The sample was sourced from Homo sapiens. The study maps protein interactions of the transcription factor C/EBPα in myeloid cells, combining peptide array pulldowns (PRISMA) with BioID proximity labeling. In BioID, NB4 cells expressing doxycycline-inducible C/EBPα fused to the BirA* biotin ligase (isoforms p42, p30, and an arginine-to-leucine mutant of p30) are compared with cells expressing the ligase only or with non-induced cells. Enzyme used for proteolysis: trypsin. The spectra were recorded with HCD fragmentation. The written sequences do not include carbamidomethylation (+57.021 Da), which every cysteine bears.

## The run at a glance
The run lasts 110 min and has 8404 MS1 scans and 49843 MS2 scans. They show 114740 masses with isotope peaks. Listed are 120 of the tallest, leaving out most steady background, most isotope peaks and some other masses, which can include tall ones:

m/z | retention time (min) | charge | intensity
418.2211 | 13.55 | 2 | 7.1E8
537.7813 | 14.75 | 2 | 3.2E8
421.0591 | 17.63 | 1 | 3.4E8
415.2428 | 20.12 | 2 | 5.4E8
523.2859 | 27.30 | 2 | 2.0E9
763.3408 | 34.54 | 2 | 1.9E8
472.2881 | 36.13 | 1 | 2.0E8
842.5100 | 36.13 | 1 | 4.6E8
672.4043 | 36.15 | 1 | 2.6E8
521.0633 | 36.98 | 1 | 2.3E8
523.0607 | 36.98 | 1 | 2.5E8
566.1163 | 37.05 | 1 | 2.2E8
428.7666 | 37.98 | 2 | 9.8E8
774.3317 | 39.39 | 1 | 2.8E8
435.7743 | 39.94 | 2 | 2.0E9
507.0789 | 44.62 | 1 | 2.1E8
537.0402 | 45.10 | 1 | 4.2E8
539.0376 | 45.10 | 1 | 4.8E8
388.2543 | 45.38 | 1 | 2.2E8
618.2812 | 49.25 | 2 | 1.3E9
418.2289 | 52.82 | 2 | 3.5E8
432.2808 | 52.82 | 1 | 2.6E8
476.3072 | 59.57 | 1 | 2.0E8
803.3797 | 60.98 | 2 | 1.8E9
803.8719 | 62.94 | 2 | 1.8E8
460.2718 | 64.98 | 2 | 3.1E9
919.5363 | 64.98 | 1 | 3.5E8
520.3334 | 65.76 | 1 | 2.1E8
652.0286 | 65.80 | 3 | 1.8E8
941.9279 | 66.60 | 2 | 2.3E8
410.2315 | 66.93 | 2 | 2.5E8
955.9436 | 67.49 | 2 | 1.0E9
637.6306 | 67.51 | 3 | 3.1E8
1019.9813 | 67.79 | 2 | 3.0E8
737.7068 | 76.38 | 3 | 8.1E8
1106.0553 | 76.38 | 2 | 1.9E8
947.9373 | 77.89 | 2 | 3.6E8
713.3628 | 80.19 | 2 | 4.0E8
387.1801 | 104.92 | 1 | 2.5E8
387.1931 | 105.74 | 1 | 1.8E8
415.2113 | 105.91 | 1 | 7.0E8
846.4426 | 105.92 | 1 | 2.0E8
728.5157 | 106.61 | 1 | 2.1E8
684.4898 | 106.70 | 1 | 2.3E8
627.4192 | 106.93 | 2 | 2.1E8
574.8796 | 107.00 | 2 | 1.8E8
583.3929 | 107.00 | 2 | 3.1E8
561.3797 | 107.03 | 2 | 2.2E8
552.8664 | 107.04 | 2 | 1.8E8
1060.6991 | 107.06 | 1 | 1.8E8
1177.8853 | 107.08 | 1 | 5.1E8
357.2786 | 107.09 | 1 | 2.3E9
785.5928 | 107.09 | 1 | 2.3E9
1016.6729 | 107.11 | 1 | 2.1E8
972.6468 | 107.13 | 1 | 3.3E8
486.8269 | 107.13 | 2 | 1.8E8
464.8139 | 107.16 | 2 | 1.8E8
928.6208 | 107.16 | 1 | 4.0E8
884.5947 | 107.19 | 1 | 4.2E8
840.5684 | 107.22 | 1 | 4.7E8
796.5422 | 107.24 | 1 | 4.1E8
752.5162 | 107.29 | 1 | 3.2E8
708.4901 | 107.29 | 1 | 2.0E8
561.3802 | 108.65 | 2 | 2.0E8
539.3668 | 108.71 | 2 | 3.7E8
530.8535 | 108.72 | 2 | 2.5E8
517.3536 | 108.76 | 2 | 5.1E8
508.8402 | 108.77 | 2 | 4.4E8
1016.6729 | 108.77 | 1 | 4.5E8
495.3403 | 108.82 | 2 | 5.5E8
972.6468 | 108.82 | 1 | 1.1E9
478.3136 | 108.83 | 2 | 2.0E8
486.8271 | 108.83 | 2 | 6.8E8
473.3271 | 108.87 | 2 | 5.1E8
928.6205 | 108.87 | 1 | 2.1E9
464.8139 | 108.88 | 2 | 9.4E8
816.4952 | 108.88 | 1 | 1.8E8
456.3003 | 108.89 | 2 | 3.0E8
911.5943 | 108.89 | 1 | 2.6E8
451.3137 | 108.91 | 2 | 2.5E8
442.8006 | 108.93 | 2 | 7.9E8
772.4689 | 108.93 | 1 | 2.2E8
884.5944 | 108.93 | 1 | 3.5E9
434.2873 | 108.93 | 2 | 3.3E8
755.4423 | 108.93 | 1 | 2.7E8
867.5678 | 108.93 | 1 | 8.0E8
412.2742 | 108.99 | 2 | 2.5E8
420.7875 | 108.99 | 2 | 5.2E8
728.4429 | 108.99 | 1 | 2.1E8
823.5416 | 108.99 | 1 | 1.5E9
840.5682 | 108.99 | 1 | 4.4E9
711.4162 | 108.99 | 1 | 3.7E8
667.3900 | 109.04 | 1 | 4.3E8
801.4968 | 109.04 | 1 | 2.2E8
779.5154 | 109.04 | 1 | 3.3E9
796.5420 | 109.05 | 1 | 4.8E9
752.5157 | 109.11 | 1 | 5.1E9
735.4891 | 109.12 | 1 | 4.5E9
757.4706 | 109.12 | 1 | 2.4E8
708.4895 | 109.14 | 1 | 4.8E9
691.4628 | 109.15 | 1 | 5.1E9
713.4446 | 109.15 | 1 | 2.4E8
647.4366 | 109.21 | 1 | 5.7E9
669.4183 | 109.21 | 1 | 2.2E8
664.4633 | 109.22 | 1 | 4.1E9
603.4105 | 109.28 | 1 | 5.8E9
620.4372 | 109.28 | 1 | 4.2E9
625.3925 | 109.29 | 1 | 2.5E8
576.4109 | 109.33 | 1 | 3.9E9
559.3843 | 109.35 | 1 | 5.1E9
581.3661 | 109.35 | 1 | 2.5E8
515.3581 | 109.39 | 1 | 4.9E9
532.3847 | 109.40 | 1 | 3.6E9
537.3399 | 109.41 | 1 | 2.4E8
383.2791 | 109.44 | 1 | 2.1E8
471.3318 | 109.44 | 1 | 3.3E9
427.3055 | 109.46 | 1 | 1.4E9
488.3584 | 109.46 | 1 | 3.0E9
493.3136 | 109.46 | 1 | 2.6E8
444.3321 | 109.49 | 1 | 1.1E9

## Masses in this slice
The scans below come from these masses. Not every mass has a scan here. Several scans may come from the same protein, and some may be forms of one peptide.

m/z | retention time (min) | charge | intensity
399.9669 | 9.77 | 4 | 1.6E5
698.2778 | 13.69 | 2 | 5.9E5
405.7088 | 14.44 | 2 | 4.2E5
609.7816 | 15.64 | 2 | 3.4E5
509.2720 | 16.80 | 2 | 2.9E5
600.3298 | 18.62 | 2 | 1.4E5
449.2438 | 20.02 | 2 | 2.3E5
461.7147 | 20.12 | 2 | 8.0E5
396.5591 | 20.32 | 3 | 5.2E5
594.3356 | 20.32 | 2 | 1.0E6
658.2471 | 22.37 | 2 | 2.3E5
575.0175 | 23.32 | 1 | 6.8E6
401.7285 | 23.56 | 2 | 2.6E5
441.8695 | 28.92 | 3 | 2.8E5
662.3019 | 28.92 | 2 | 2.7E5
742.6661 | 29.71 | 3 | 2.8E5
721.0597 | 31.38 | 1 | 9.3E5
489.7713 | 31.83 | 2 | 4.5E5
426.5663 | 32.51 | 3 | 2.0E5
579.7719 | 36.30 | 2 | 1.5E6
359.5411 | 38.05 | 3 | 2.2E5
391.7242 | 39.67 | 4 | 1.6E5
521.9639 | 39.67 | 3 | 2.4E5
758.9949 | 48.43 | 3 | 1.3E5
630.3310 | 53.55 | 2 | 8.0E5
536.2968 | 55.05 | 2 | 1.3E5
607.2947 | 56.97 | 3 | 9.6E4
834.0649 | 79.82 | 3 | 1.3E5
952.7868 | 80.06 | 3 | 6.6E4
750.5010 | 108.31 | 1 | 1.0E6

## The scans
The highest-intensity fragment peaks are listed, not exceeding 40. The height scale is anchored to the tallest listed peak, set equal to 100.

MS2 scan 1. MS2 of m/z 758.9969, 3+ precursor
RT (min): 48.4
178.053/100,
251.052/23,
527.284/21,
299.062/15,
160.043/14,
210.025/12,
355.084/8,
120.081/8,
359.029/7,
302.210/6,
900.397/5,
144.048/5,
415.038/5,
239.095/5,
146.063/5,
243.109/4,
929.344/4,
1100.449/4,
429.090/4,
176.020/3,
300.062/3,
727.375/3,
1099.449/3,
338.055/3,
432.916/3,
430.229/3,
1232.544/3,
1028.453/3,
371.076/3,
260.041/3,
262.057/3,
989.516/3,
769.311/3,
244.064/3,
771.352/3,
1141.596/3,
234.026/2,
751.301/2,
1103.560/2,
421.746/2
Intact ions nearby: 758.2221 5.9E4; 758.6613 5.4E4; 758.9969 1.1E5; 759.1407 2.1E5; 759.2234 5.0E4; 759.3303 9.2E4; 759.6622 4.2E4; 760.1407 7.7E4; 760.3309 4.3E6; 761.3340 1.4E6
Top candidate: GDTHEASACLGFQEEDPPGEK as its M+1 isotope (confidence 90%)
Protein: Retinoic acid-induced protein 1 (RAI1, Q7Z5J4)
Explained peaks: 120.08 -> immonium F | 430.23 -> y4 | 527.28 -> y5 | 751.30 -> b8-H2O | 769.31 -> b8 | 771.35 -> y7 | 900.40 -> y8 | 929.34 -> b9 | 1028.45 -> y9 | 1099.45 -> b11 | 1100.45 -> b11 isotope | 1232.54 -> y11

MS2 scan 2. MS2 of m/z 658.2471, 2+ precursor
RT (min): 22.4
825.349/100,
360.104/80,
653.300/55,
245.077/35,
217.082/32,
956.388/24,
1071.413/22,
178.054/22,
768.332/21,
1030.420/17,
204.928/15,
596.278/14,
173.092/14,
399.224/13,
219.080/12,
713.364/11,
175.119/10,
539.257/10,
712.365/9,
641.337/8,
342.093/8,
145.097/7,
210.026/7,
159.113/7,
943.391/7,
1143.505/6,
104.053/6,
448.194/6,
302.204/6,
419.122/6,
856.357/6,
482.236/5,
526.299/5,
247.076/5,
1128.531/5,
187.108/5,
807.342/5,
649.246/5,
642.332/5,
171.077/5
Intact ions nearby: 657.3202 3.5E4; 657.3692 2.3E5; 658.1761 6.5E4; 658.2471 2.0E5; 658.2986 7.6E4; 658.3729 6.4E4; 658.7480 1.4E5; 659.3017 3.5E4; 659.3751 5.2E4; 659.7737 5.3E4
Top candidate: DEDMGDGGGGSYR (confidence 99%)
Protein: Zinc finger CCCH domain-containing protein 4 (ZC3H4, Q9UPT8)
Explained peaks: 104.05 -> immonium M | 175.12 -> y1 | 217.08 -> a2 | 219.08 -> internal-DM-CO | 245.08 -> b2 | 247.08 -> internal-DM | 342.09 -> b3-H2O | 360.10 -> b3 | 419.12 -> internal-DMGD | 482.24 -> y4 | 539.26 -> y5 | 596.28 -> y6 | 649.25 -> prec-H2O^2 | 653.30 -> y7 | 768.33 -> y8 | 807.34 -> y9-H2O | 825.35 -> y9 | 956.39 -> y10 | 1071.41 -> y11

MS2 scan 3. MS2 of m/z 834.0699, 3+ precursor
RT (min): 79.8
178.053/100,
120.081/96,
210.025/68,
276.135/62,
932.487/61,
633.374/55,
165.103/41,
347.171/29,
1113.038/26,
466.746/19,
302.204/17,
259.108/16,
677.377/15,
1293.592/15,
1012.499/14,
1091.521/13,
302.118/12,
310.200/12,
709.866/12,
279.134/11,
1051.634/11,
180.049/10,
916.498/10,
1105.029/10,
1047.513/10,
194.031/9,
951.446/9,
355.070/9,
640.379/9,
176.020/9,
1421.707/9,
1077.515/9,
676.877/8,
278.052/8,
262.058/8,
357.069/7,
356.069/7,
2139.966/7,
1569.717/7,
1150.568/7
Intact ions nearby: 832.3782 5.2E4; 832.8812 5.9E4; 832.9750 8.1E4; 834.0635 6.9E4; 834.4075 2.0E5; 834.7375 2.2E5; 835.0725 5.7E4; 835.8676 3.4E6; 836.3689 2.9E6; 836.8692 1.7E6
Top candidate: FQAMYTSHLFNLDPSDPNFKK (confidence 90%)
Protein: ESF1 homolog (ESF1, Q9H501)
Explained peaks: 120.08 -> immonium F | 259.11 -> b2-NH3 | 276.14 -> b2 | 347.17 -> b3 | 466.75 -> y8^2 | 633.37 -> y5 | 932.49 -> y8 | 1047.51 -> y9 | 1077.52 -> y18^2 | 1113.04 -> y19^2 | 1421.71 -> y12

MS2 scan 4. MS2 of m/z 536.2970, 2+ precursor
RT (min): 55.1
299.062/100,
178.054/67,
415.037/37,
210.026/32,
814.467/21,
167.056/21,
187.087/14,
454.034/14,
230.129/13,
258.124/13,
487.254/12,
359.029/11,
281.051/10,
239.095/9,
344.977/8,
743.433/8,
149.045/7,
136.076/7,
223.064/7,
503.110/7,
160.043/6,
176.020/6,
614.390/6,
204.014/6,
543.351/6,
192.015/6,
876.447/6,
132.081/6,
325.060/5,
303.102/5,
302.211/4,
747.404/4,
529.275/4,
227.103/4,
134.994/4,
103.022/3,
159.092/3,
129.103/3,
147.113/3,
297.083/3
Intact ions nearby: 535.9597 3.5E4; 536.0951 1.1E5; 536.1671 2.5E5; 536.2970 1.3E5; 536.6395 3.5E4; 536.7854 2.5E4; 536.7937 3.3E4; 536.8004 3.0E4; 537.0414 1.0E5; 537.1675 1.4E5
Top candidate: AWAEAPSLVK (confidence 90%)
Protein: Retinoic acid-induced protein 1 (RAI1, Q7Z5J4)
Explained peaks: 129.10 -> y1-H2O | 147.11 -> y1 | 159.09 -> immonium W | 230.13 -> a2 | 258.12 -> b2 | 543.35 -> y5 | 614.39 -> y6 | 743.43 -> y7 | 814.47 -> y8

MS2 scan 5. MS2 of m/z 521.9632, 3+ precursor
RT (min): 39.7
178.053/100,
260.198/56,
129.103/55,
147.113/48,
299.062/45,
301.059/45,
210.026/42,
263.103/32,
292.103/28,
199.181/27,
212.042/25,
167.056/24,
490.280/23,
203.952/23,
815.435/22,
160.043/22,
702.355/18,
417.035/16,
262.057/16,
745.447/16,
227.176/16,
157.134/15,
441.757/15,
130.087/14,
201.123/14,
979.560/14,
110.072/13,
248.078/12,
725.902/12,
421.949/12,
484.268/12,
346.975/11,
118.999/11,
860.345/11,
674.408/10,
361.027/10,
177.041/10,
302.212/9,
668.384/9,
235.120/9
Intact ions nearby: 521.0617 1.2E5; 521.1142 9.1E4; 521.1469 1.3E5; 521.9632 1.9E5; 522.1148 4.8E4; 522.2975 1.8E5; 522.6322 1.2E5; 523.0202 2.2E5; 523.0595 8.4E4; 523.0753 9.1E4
Top candidate: LDKVEPHATIAEIK (confidence 99%)
Protein: Very-long-chain enoyl-CoA reductase (TECR, Q9NZ01)
Explained peaks: 110.07 -> immonium H | 129.10 -> y1-H2O | 130.09 -> y1-NH3 | 147.11 -> y1 | 201.12 -> a2 | 260.20 -> y2 | 441.76 -> y8^2 | 484.27 -> y13^3 | 490.28 -> y9^2 | 668.38 -> y12^2 | 674.41 -> y6 | 725.90 -> y13^2 | 745.45 -> y7 | 979.56 -> y9

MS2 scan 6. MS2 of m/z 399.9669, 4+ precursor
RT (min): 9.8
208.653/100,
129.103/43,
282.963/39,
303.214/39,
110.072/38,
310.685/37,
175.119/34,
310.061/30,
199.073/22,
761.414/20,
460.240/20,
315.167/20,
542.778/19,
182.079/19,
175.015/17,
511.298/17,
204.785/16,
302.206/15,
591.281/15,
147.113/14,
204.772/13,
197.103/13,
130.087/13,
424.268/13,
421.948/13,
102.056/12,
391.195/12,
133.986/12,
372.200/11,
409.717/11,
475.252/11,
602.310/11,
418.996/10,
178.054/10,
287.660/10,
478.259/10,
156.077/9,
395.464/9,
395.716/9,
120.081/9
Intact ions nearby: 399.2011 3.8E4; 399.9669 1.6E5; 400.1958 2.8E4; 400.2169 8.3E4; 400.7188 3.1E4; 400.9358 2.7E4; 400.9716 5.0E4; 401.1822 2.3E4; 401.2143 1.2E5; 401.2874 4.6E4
Top candidate: GRPISHSTTEDLKR (confidence 99%)
Protein: ESF1 homolog (ESF1, Q9H501)
Explained peaks: 102.06 -> immonium E | 110.07 -> immonium H | 175.12 -> y1 | 197.10 -> b2-NH3 | 208.65 -> y3^2 | 303.21 -> y2 | 395.46 -> prec-H2O^4 | 395.72 -> prec-H2O^4 isotope | 409.72 -> b8-H2O^2 | 424.27 -> b4 | 460.24 -> b9-H2O^2 | 475.25 -> y8^2 | 511.30 -> b5 | 591.28 -> b11^2 | 761.41 -> y6

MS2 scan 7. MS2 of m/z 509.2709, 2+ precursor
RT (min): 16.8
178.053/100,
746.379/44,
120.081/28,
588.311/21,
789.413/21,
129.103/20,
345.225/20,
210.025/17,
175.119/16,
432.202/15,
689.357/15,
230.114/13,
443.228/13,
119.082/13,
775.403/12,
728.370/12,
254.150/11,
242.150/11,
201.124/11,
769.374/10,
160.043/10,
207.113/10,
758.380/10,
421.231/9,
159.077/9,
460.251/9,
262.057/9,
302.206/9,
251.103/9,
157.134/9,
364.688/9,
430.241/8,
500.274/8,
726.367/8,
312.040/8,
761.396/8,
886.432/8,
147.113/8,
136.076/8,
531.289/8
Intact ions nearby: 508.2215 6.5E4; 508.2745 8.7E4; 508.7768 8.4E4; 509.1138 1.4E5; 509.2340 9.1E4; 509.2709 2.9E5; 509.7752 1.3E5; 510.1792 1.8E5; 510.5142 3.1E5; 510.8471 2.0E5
Top candidate: ASLGTGTASPR (confidence 99%)
Protein: Bridging integrator 2 (BIN2, Q9UBW5)
Explained peaks: 159.08 -> b2 | 175.12 -> y1 | 230.11 -> internal-GTA | 254.15 -> b3-H2O | 364.69 -> y8-H2O^2 | 421.23 -> y9-H2O^2 | 430.24 -> y4 | 531.29 -> y5 | 588.31 -> y6 | 689.36 -> y7

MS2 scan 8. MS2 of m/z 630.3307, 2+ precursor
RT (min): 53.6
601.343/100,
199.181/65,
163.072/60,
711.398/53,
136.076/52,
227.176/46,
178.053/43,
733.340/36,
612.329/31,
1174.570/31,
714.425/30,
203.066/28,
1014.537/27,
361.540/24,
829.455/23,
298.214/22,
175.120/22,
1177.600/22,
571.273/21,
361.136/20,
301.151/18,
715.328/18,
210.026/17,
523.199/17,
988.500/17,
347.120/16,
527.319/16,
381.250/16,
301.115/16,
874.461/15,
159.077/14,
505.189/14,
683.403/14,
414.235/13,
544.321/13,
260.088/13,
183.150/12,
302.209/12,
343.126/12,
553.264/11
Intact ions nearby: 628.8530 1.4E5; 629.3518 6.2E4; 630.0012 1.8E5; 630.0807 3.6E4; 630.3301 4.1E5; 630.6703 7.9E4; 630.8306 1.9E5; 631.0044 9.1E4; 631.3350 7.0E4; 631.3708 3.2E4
Top candidate: LIATQPISASDSG (confidence 90%)
Protein: Nuclear factor interleukin-3-regulated protein (NFIL3, Q16649)
Explained peaks: 163.07 -> y2 | 199.18 -> a2 | 227.18 -> b2 | 260.09 -> y3-H2O | 298.21 -> b3 | 301.15 -> internal-ATQ | 347.12 -> y4-H2O | 361.14 -> internal-SASD | 381.25 -> b4-H2O | 414.24 -> internal-IATQ | 505.19 -> y6-H2O | 523.20 -> y6 | 527.32 -> b5 | 571.27 -> internal-PISASD | 715.33 -> y8-H2O | 733.34 -> y8
Probable co-eluting peptide: VRPCVVYGGADIGQQIR, charge 3, m/z 630.00; its peaks: 175.12 -> y1 | 544.32 -> y4 | 601.34 -> y5 | 612.33 -> b5 | 711.40 -> b6 | 714.43 -> y6 | 829.46 -> y7 | 874.46 -> b7 | 988.50 -> b9 | 1014.54 -> y10 | 1174.57 -> b11 | 1177.60 -> y11

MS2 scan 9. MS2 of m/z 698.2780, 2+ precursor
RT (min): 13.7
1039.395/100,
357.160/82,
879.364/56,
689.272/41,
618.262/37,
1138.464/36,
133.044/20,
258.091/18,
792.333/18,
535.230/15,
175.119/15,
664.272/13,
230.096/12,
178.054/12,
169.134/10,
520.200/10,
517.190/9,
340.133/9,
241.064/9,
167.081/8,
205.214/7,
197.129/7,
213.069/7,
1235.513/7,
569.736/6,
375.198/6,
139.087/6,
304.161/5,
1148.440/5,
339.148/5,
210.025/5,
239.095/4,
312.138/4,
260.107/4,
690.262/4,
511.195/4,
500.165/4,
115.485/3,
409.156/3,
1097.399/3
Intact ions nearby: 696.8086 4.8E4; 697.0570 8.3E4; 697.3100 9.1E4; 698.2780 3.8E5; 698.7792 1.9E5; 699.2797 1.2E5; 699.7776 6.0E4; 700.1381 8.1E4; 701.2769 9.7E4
Top candidate: CPVCSQECAER (confidence 99%)
Protein: Transcription intermediary factor 1-alpha (TRIM24, O15164)
Explained peaks: 133.04 -> a1 | 169.13 -> internal-PV-CO | 175.12 -> y1 | 197.13 -> internal-PV | 230.10 -> a2 | 258.09 -> b2 | 260.11 -> internal-VC | 304.16 -> y2 | 339.15 -> b3-H2O | 357.16 -> b3 | 375.20 -> y3 | 511.20 -> y8-H2O^2 | 517.19 -> b4 | 520.20 -> y8^2 | 535.23 -> y4 | 569.74 -> y9^2 | 618.26 -> y10^2 | 664.27 -> y5 | 689.27 -> prec-H2O^2 | 792.33 -> y6 | 879.36 -> y7 | 1039.40 -> y8 | 1138.46 -> y9 | 1235.51 -> y10

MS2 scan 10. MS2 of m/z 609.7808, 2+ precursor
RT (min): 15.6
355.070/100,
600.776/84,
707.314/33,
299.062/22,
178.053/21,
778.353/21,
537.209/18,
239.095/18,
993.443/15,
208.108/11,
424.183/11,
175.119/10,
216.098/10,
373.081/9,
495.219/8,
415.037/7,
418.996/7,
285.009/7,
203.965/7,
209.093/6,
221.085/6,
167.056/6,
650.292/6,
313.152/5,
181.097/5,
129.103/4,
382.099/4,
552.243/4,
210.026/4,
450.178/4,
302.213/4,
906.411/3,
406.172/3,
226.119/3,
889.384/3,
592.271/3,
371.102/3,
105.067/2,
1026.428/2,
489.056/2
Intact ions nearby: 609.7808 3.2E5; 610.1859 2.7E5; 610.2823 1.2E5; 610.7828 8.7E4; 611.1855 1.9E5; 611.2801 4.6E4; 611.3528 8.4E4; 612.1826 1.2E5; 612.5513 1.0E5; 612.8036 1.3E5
Top candidate: QPSQAGLSCDR (confidence 99%)
Protein: Retinoic acid-induced protein 1 (RAI1, Q7Z5J4)
Explained peaks: 175.12 -> y1 | 208.11 -> b2-H2O | 209.09 -> b2-NH3 | 216.10 -> internal-SQ | 226.12 -> b2 | 313.15 -> b3 | 424.18 -> b4-NH3 | 450.18 -> y3 | 495.22 -> b5-NH3 | 537.21 -> y4 | 552.24 -> b6-NH3 | 600.78 -> prec-H2O^2 | 650.29 -> y5 | 707.31 -> y6 | 778.35 -> y7 | 889.38 -> y8-NH3 | 906.41 -> y8 | 993.44 -> y9 | 1026.43 -> b10-H2O

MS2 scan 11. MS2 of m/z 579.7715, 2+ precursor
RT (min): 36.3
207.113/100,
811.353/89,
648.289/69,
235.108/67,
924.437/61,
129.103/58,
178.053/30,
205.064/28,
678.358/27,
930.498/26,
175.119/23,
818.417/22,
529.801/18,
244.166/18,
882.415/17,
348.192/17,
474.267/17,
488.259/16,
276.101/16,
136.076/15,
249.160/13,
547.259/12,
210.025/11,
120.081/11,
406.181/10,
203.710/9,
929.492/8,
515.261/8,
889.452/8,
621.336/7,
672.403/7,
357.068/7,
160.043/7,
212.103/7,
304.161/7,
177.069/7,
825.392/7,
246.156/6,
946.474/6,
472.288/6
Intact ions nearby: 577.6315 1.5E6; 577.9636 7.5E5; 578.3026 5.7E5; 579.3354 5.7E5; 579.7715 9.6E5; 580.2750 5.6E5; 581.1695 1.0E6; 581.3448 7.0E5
Top candidate: SFLYCNQAR (confidence 99%)
Protein: Retinoic acid-induced protein 1 (RAI1, Q7Z5J4)
Explained peaks: 120.08 -> immonium F | 136.08 -> immonium Y | 175.12 -> y1 | 207.11 -> a2 | 235.11 -> b2 | 246.16 -> y2 | 348.19 -> b3 | 406.18 -> y6^2 | 488.26 -> y4 | 648.29 -> y5 | 811.35 -> y6 | 924.44 -> y7

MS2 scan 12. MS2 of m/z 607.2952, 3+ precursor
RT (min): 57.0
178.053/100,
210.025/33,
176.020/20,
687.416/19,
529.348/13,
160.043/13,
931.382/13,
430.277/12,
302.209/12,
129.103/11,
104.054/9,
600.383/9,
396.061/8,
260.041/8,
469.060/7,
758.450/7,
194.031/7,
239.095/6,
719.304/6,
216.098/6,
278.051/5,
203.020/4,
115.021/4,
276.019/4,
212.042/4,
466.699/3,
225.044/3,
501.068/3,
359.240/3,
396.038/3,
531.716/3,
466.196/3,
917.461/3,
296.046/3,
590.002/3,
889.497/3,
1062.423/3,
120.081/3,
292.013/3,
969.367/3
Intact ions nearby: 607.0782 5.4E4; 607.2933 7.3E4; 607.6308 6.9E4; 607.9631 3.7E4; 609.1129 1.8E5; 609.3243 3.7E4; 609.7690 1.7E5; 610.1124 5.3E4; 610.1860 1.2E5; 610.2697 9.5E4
Top candidate: SQMKEDPDMASAVAAIR (confidence 99%)
Protein: Translation initiation factor eIF2B subunit alpha (EIF2B1, Q14232)
Explained peaks: 104.05 -> immonium M | 216.10 -> b2 | 359.24 -> y3 | 430.28 -> y4 | 466.20 -> b8^2 | 466.70 -> b8^2 isotope | 529.35 -> y5 | 531.72 -> b9^2 | 600.38 -> y6 | 687.42 -> y7 | 719.30 -> b6 | 758.45 -> y8 | 889.50 -> y9 | 931.38 -> b8 | 1062.42 -> b9

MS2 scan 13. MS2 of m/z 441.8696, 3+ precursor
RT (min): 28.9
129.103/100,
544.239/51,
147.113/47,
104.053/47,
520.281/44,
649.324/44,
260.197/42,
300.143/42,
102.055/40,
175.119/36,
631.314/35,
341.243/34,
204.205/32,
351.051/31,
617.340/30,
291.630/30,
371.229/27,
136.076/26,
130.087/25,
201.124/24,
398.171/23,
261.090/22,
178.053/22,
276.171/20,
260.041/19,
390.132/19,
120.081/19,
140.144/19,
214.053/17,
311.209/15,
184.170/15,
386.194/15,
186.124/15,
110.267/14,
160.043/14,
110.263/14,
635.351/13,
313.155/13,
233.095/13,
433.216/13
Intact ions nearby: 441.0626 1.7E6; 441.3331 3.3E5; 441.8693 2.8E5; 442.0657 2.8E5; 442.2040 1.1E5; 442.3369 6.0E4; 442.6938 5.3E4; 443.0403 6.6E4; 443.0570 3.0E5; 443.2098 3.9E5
Top candidate: GKENDMEMEIK (confidence 99%)
Protein: ESF1 homolog (ESF1, Q9H501)
Explained peaks: 102.06 -> immonium E | 104.05 -> immonium M | 129.10 -> y1-H2O | 130.09 -> y1-NH3 | 147.11 -> y1 | 186.12 -> b2 | 260.20 -> y2 | 371.23 -> y3-H2O | 390.13 -> internal-EME | 520.28 -> y4 | 544.24 -> b5 | 631.31 -> y5-H2O | 649.32 -> y5

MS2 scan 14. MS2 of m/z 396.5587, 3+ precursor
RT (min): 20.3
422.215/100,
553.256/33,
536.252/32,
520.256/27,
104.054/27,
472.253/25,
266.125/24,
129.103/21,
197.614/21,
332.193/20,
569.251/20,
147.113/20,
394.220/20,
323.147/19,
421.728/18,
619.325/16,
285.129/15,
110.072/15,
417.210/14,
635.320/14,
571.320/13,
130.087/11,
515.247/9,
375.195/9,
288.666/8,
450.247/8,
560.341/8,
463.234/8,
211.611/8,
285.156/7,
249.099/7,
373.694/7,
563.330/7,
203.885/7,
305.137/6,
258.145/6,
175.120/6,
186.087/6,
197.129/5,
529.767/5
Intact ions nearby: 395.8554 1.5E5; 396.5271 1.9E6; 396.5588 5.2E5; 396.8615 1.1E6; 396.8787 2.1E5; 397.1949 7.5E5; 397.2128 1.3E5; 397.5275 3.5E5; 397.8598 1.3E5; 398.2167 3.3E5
Top candidate: KEQELTQAIK (confidence 90%)
Protein: ESF1 homolog (ESF1, Q9H501)
Explained peaks: 129.10 -> y1-H2O | 130.09 -> y1-NH3 | 147.11 -> y1 | 258.15 -> b2 | 515.25 -> b4 | 560.34 -> y5

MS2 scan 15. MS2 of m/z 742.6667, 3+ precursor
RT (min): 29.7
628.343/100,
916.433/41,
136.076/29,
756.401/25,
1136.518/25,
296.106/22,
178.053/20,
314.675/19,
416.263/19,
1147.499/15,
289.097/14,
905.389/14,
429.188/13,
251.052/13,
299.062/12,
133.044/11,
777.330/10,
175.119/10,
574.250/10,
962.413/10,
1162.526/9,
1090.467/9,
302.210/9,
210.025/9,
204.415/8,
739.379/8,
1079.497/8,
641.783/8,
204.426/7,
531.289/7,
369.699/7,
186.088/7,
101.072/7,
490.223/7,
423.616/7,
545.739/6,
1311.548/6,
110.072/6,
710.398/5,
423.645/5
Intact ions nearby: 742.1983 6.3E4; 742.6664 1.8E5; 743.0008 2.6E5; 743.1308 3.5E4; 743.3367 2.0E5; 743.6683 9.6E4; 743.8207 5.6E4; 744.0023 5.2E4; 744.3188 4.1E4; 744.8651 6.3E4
Top candidate: YQHYGQQGQGYCQPDAAVR (confidence 99%)
Protein: Retinoic acid-induced protein 1 (RAI1, Q7Z5J4)
Explained peaks: 101.07 -> immonium Q | 110.07 -> immonium H | 133.04 -> immonium C(cam) | 136.08 -> immonium Y | 175.12 -> y1 | 186.09 -> internal-GQ | 289.10 -> internal-CQ | 314.68 -> y6^2 | 369.70 -> y7-H2O^2 | 416.26 -> y4 | 429.19 -> b3 | 531.29 -> y5 | 545.74 -> b9^2 | 574.25 -> b10^2 | 628.34 -> y6 | 739.38 -> y7-NH3 | 756.40 -> y7 | 777.33 -> b6 | 905.39 -> b7 | 916.43 -> y8 | 962.41 -> b8 | 1079.50 -> y9 | 1090.47 -> b9 | 1136.52 -> y10 | 1147.50 -> b10

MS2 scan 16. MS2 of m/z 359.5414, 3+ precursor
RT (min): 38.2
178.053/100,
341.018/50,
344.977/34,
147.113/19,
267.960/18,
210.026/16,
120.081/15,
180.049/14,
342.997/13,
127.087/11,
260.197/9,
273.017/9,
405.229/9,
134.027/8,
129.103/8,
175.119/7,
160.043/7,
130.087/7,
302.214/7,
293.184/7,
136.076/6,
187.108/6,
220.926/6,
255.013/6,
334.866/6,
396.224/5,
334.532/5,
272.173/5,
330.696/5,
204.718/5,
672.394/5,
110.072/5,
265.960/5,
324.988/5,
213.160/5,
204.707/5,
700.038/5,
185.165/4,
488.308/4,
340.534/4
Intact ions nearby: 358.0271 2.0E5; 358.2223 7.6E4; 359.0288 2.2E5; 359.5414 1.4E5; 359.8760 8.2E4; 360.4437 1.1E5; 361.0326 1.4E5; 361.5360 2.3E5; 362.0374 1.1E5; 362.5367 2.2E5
Top candidate: GPIHSPVELK (confidence 99%)
Protein: Nuclear factor interleukin-3-regulated protein (NFIL3, Q16649)
Explained peaks: 110.07 -> immonium H | 127.09 -> a2 | 129.10 -> y1-H2O | 130.09 -> y1-NH3 | 147.11 -> y1 | 260.20 -> y2 | 293.18 -> y5^2 | 340.53 -> y9^3 | 396.22 -> y7-H2O^2 | 405.23 -> b4 | 488.31 -> y4 | 672.39 -> y6

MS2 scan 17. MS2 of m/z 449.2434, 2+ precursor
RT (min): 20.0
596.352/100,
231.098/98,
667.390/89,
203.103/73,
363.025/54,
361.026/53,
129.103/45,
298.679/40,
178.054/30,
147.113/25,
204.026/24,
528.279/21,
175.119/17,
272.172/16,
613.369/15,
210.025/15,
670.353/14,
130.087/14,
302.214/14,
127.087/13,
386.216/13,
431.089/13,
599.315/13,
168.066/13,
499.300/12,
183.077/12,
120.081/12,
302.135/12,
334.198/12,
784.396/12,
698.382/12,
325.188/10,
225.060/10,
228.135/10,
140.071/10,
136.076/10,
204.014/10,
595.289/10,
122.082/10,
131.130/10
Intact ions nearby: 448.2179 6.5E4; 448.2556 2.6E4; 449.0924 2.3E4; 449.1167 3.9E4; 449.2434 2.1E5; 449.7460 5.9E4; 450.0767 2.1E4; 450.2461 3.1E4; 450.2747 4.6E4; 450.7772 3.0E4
Top candidate: TEAPLNPR (confidence 99%)
Protein: Alpha-centractin (ACTR1A, P61163)
Explained peaks: 175.12 -> y1 | 203.10 -> a2 | 228.14 -> internal-LN | 231.10 -> b2 | 272.17 -> y2 | 298.68 -> y5^2 | 302.14 -> b3 | 325.19 -> internal-PLN | 334.20 -> y6^2 | 386.22 -> y3 | 499.30 -> y4 | 596.35 -> y5 | 667.39 -> y6

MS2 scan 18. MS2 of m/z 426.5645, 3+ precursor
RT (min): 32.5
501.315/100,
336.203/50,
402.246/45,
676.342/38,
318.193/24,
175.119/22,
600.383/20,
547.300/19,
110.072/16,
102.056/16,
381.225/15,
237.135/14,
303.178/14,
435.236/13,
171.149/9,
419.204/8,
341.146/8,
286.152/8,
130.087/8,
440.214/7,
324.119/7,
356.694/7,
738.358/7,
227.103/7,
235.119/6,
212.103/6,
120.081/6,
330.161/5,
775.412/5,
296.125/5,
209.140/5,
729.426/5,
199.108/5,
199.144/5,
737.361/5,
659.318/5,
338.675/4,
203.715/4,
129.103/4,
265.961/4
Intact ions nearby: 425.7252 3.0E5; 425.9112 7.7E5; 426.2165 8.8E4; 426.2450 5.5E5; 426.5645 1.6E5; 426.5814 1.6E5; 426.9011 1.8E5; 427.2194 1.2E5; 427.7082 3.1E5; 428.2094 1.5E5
Top candidate: VPEVNSSALPHK (confidence 60%)
Protein: Nuclear factor interleukin-3-regulated protein (NFIL3, Q16649), if the peptide is right
Explained peaks: 102.06 -> immonium E | 110.07 -> immonium H | 129.10 -> y1-H2O | 130.09 -> y1-NH3 | 381.23 -> y3
Probable co-eluting peptide: HVVPNEVVVQR, charge 3, m/z 425.91; its peaks: 175.12 -> y1 | 237.14 -> b2 | 303.18 -> y2 | 336.20 -> b3 | 402.25 -> y3 | 501.32 -> y4 | 547.30 -> b5 | 600.38 -> y5 | 676.34 -> b6 | 729.43 -> y6 | 775.41 -> b7

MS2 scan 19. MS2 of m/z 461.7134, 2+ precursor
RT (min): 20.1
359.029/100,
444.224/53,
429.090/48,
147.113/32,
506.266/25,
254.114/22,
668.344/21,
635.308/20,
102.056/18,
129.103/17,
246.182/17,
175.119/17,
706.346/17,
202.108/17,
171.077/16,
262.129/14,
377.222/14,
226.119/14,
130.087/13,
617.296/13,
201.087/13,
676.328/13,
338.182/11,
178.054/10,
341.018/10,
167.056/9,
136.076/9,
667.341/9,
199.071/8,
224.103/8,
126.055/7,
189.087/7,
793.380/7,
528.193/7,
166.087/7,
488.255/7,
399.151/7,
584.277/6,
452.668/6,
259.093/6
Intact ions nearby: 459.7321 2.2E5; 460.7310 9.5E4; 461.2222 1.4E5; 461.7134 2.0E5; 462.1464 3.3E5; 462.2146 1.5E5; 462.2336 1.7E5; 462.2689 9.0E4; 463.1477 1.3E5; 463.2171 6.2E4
Top candidate: ESAEEMVK (confidence 99%)
Protein: ESF1 homolog (ESF1, Q9H501)
Explained peaks: 102.06 -> a1 | 129.10 -> y1-H2O | 130.09 -> y1-NH3 | 147.11 -> y1 | 189.09 -> a2 | 199.07 -> b2-H2O | 246.18 -> y2 | 377.22 -> y3 | 399.15 -> b4-H2O | 488.26 -> y4-H2O | 506.27 -> y4 | 528.19 -> b5-H2O | 617.30 -> y5-H2O | 635.31 -> y5 | 706.35 -> y6 | 793.38 -> y7

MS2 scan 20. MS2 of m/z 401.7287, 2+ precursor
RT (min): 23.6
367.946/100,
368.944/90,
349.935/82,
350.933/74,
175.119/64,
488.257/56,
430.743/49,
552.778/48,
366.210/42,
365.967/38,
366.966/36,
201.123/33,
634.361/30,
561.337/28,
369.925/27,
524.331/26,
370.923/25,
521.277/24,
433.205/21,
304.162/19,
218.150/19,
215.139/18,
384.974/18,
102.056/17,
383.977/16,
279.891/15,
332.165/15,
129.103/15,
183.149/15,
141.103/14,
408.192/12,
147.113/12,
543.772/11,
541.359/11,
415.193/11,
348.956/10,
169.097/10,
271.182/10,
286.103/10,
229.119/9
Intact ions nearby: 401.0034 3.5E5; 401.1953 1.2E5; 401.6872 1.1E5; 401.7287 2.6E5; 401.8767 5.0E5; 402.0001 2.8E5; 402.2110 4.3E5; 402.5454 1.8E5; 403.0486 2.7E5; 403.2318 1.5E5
Top candidate: APLICTK (confidence 90%)
Protein: Retinoic acid-induced protein 1 (RAI1, Q7Z5J4)
Explained peaks: 129.10 -> y1-H2O | 141.10 -> a2 | 147.11 -> y1 | 169.10 -> b2 | 366.21 -> y6^2 | 408.19 -> y3 | 521.28 -> y4 | 634.36 -> y5

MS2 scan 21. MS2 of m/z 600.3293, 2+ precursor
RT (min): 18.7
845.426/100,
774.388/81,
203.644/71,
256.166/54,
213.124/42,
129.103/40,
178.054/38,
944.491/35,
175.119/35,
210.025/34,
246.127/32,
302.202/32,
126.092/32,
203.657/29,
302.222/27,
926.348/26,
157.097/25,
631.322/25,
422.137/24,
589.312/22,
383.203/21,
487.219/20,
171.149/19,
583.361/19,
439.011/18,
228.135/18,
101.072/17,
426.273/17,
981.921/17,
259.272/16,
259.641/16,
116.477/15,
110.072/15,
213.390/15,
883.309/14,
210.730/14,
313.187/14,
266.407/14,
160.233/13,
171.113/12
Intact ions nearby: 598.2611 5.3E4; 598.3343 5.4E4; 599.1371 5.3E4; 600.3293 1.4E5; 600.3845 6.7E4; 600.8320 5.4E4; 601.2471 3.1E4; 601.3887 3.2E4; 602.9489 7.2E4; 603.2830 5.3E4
Top candidate: GVVVAGQSQAGAR (confidence 99%)
Protein: Ataxin-1-like (ATXN1L, P0C7T5)
Explained peaks: 101.07 -> immonium Q | 129.10 -> a2 | 157.10 -> b2 | 175.12 -> y1 | 228.14 -> internal-VAG | 256.17 -> b3 | 426.27 -> b5 | 589.31 -> y6 | 774.39 -> y8 | 845.43 -> y9 | 944.49 -> y10

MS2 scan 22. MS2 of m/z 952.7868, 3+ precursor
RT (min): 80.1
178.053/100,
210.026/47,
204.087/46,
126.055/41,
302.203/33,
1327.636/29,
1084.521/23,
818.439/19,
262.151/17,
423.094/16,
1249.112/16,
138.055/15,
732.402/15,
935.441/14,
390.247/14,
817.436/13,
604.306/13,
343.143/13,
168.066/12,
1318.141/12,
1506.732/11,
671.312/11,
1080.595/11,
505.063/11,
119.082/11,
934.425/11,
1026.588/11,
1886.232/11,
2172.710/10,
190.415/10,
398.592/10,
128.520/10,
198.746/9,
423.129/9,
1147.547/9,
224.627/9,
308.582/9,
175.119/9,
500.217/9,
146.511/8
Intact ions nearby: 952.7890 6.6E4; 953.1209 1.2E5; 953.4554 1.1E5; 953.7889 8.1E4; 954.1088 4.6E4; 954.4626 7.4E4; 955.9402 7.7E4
Top candidate: unidentified

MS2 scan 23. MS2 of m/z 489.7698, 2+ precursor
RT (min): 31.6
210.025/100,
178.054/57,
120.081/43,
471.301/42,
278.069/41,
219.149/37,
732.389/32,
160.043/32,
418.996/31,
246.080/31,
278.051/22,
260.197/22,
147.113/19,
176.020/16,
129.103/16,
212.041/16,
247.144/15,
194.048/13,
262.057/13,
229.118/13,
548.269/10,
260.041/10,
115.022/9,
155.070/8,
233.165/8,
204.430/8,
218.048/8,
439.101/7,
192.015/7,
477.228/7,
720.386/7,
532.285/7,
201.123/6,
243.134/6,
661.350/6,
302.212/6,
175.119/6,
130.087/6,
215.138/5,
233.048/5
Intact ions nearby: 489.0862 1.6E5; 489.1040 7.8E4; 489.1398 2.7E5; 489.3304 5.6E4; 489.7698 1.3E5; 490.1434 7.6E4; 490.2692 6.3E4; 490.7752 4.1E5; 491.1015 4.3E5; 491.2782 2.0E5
Top candidate: FVALASNEK (confidence 90%)
Protein: DNA fragmentation factor subunit alpha (DFFA, O00273)
Explained peaks: 120.08 -> immonium F | 129.10 -> y1-H2O | 130.09 -> y1-NH3 | 147.11 -> y1 | 219.15 -> a2 | 247.14 -> b2 | 477.23 -> y4 | 548.27 -> y5 | 661.35 -> y6 | 732.39 -> y7

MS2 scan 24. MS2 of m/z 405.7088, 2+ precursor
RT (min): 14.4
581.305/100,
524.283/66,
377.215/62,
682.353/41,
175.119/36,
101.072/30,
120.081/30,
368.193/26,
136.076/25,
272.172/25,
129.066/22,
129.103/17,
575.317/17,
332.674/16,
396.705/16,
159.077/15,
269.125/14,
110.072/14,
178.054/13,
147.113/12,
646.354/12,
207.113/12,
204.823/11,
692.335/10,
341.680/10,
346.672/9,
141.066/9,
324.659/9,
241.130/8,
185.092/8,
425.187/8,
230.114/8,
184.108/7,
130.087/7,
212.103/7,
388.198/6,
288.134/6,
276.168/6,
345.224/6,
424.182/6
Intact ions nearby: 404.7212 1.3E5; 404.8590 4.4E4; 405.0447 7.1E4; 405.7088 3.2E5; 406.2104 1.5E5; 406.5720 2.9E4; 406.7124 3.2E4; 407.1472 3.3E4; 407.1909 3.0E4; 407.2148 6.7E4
Top candidate: GATGFTTR (confidence 99%)
Protein: Pre-mRNA-processing factor 6 (PRPF6, O94906)
Explained peaks: 101.07 -> a2 | 120.08 -> immonium F | 129.07 -> b2 | 141.07 -> internal-TG-H2O | 159.08 -> internal-TG | 175.12 -> y1 | 212.10 -> b3-H2O | 230.11 -> b3 | 269.13 -> b4-H2O | 276.17 -> y2 | 332.67 -> y6-H2O^2 | 341.68 -> y6^2 | 368.19 -> y7-H2O^2 | 377.22 -> y3 | 396.71 -> prec-H2O^2 | 524.28 -> y4 | 581.31 -> y5 | 682.35 -> y6

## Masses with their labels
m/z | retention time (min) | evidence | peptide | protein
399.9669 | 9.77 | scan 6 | GRPISHSTTEDLKR | ESF1
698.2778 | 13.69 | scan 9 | CPVCSQECAER | TRIM24
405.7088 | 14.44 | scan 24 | GATGFTTR | PRPF6
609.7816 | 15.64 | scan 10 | QPSQAGLSCDR | RAI1
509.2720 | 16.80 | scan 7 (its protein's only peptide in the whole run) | ASLGTGTASPR | BIN2 (rests on one peptide)
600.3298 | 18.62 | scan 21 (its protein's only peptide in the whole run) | GVVVAGQSQAGAR | ATXN1L (rests on one peptide)
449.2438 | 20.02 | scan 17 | TEAPLNPR | ACTR1A
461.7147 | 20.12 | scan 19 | ESAEEMVK | ESF1
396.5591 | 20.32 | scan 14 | KEQELTQAIK | ESF1
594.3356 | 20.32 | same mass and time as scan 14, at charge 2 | KEQELTQAIK | ESF1
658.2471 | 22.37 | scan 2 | DEDMGDGGGGSYR | ZC3H4
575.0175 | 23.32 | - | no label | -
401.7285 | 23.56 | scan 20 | APLICTK | RAI1
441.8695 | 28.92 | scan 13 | GKENDMEMEIK | ESF1
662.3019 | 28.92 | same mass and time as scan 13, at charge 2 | GKENDMEMEIK | ESF1
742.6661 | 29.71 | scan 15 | YQHYGQQGQGYCQPDAAVR | RAI1
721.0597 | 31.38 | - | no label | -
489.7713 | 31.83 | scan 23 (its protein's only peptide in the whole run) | FVALASNEK | DFFA (rests on one peptide)
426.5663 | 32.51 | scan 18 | VPEVNSSALPHK (uncertain) | NFIL3, if the peptide is right
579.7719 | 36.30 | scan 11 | SFLYCNQAR | RAI1
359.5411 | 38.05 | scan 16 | GPIHSPVELK | NFIL3
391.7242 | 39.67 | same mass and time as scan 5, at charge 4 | LDKVEPHATIAEIK | TECR
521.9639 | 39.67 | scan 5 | LDKVEPHATIAEIK | TECR
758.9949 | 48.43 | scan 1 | GDTHEASACLGFQEEDPPGEK as its M+1 isotope | RAI1
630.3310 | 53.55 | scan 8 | LIATQPISASDSG | NFIL3
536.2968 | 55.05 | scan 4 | AWAEAPSLVK | RAI1
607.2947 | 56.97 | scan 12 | SQMKEDPDMASAVAAIR | EIF2B1
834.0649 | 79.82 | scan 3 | FQAMYTSHLFNLDPSDPNFKK | ESF1
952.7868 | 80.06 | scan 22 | no label | -
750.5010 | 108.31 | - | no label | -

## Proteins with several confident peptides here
- Scans 1, 4, 10, 11, 15 and 20: 6 peptides of Retinoic acid-induced protein 1 (RAI1, Q7Z5J4). These scans cover residues 32-42, 311-329, 528-536, 625-634, 782-802 and 895-901 of its 1906 residues.
- Scans 3, 6, 13, 14 and 19: 5 peptides of ESF1 homolog (ESF1, Q9H501). These scans cover residues 57-70, 596-606, 613-620, 762-782 and 800-809 of its 851 residues.
- Scans 8 and 16: 2 peptides of Nuclear factor interleukin-3-regulated protein (NFIL3, Q16649). These scans cover residues 297-306 and 450-462 of its 462 residues. Scan 18 may belong here too.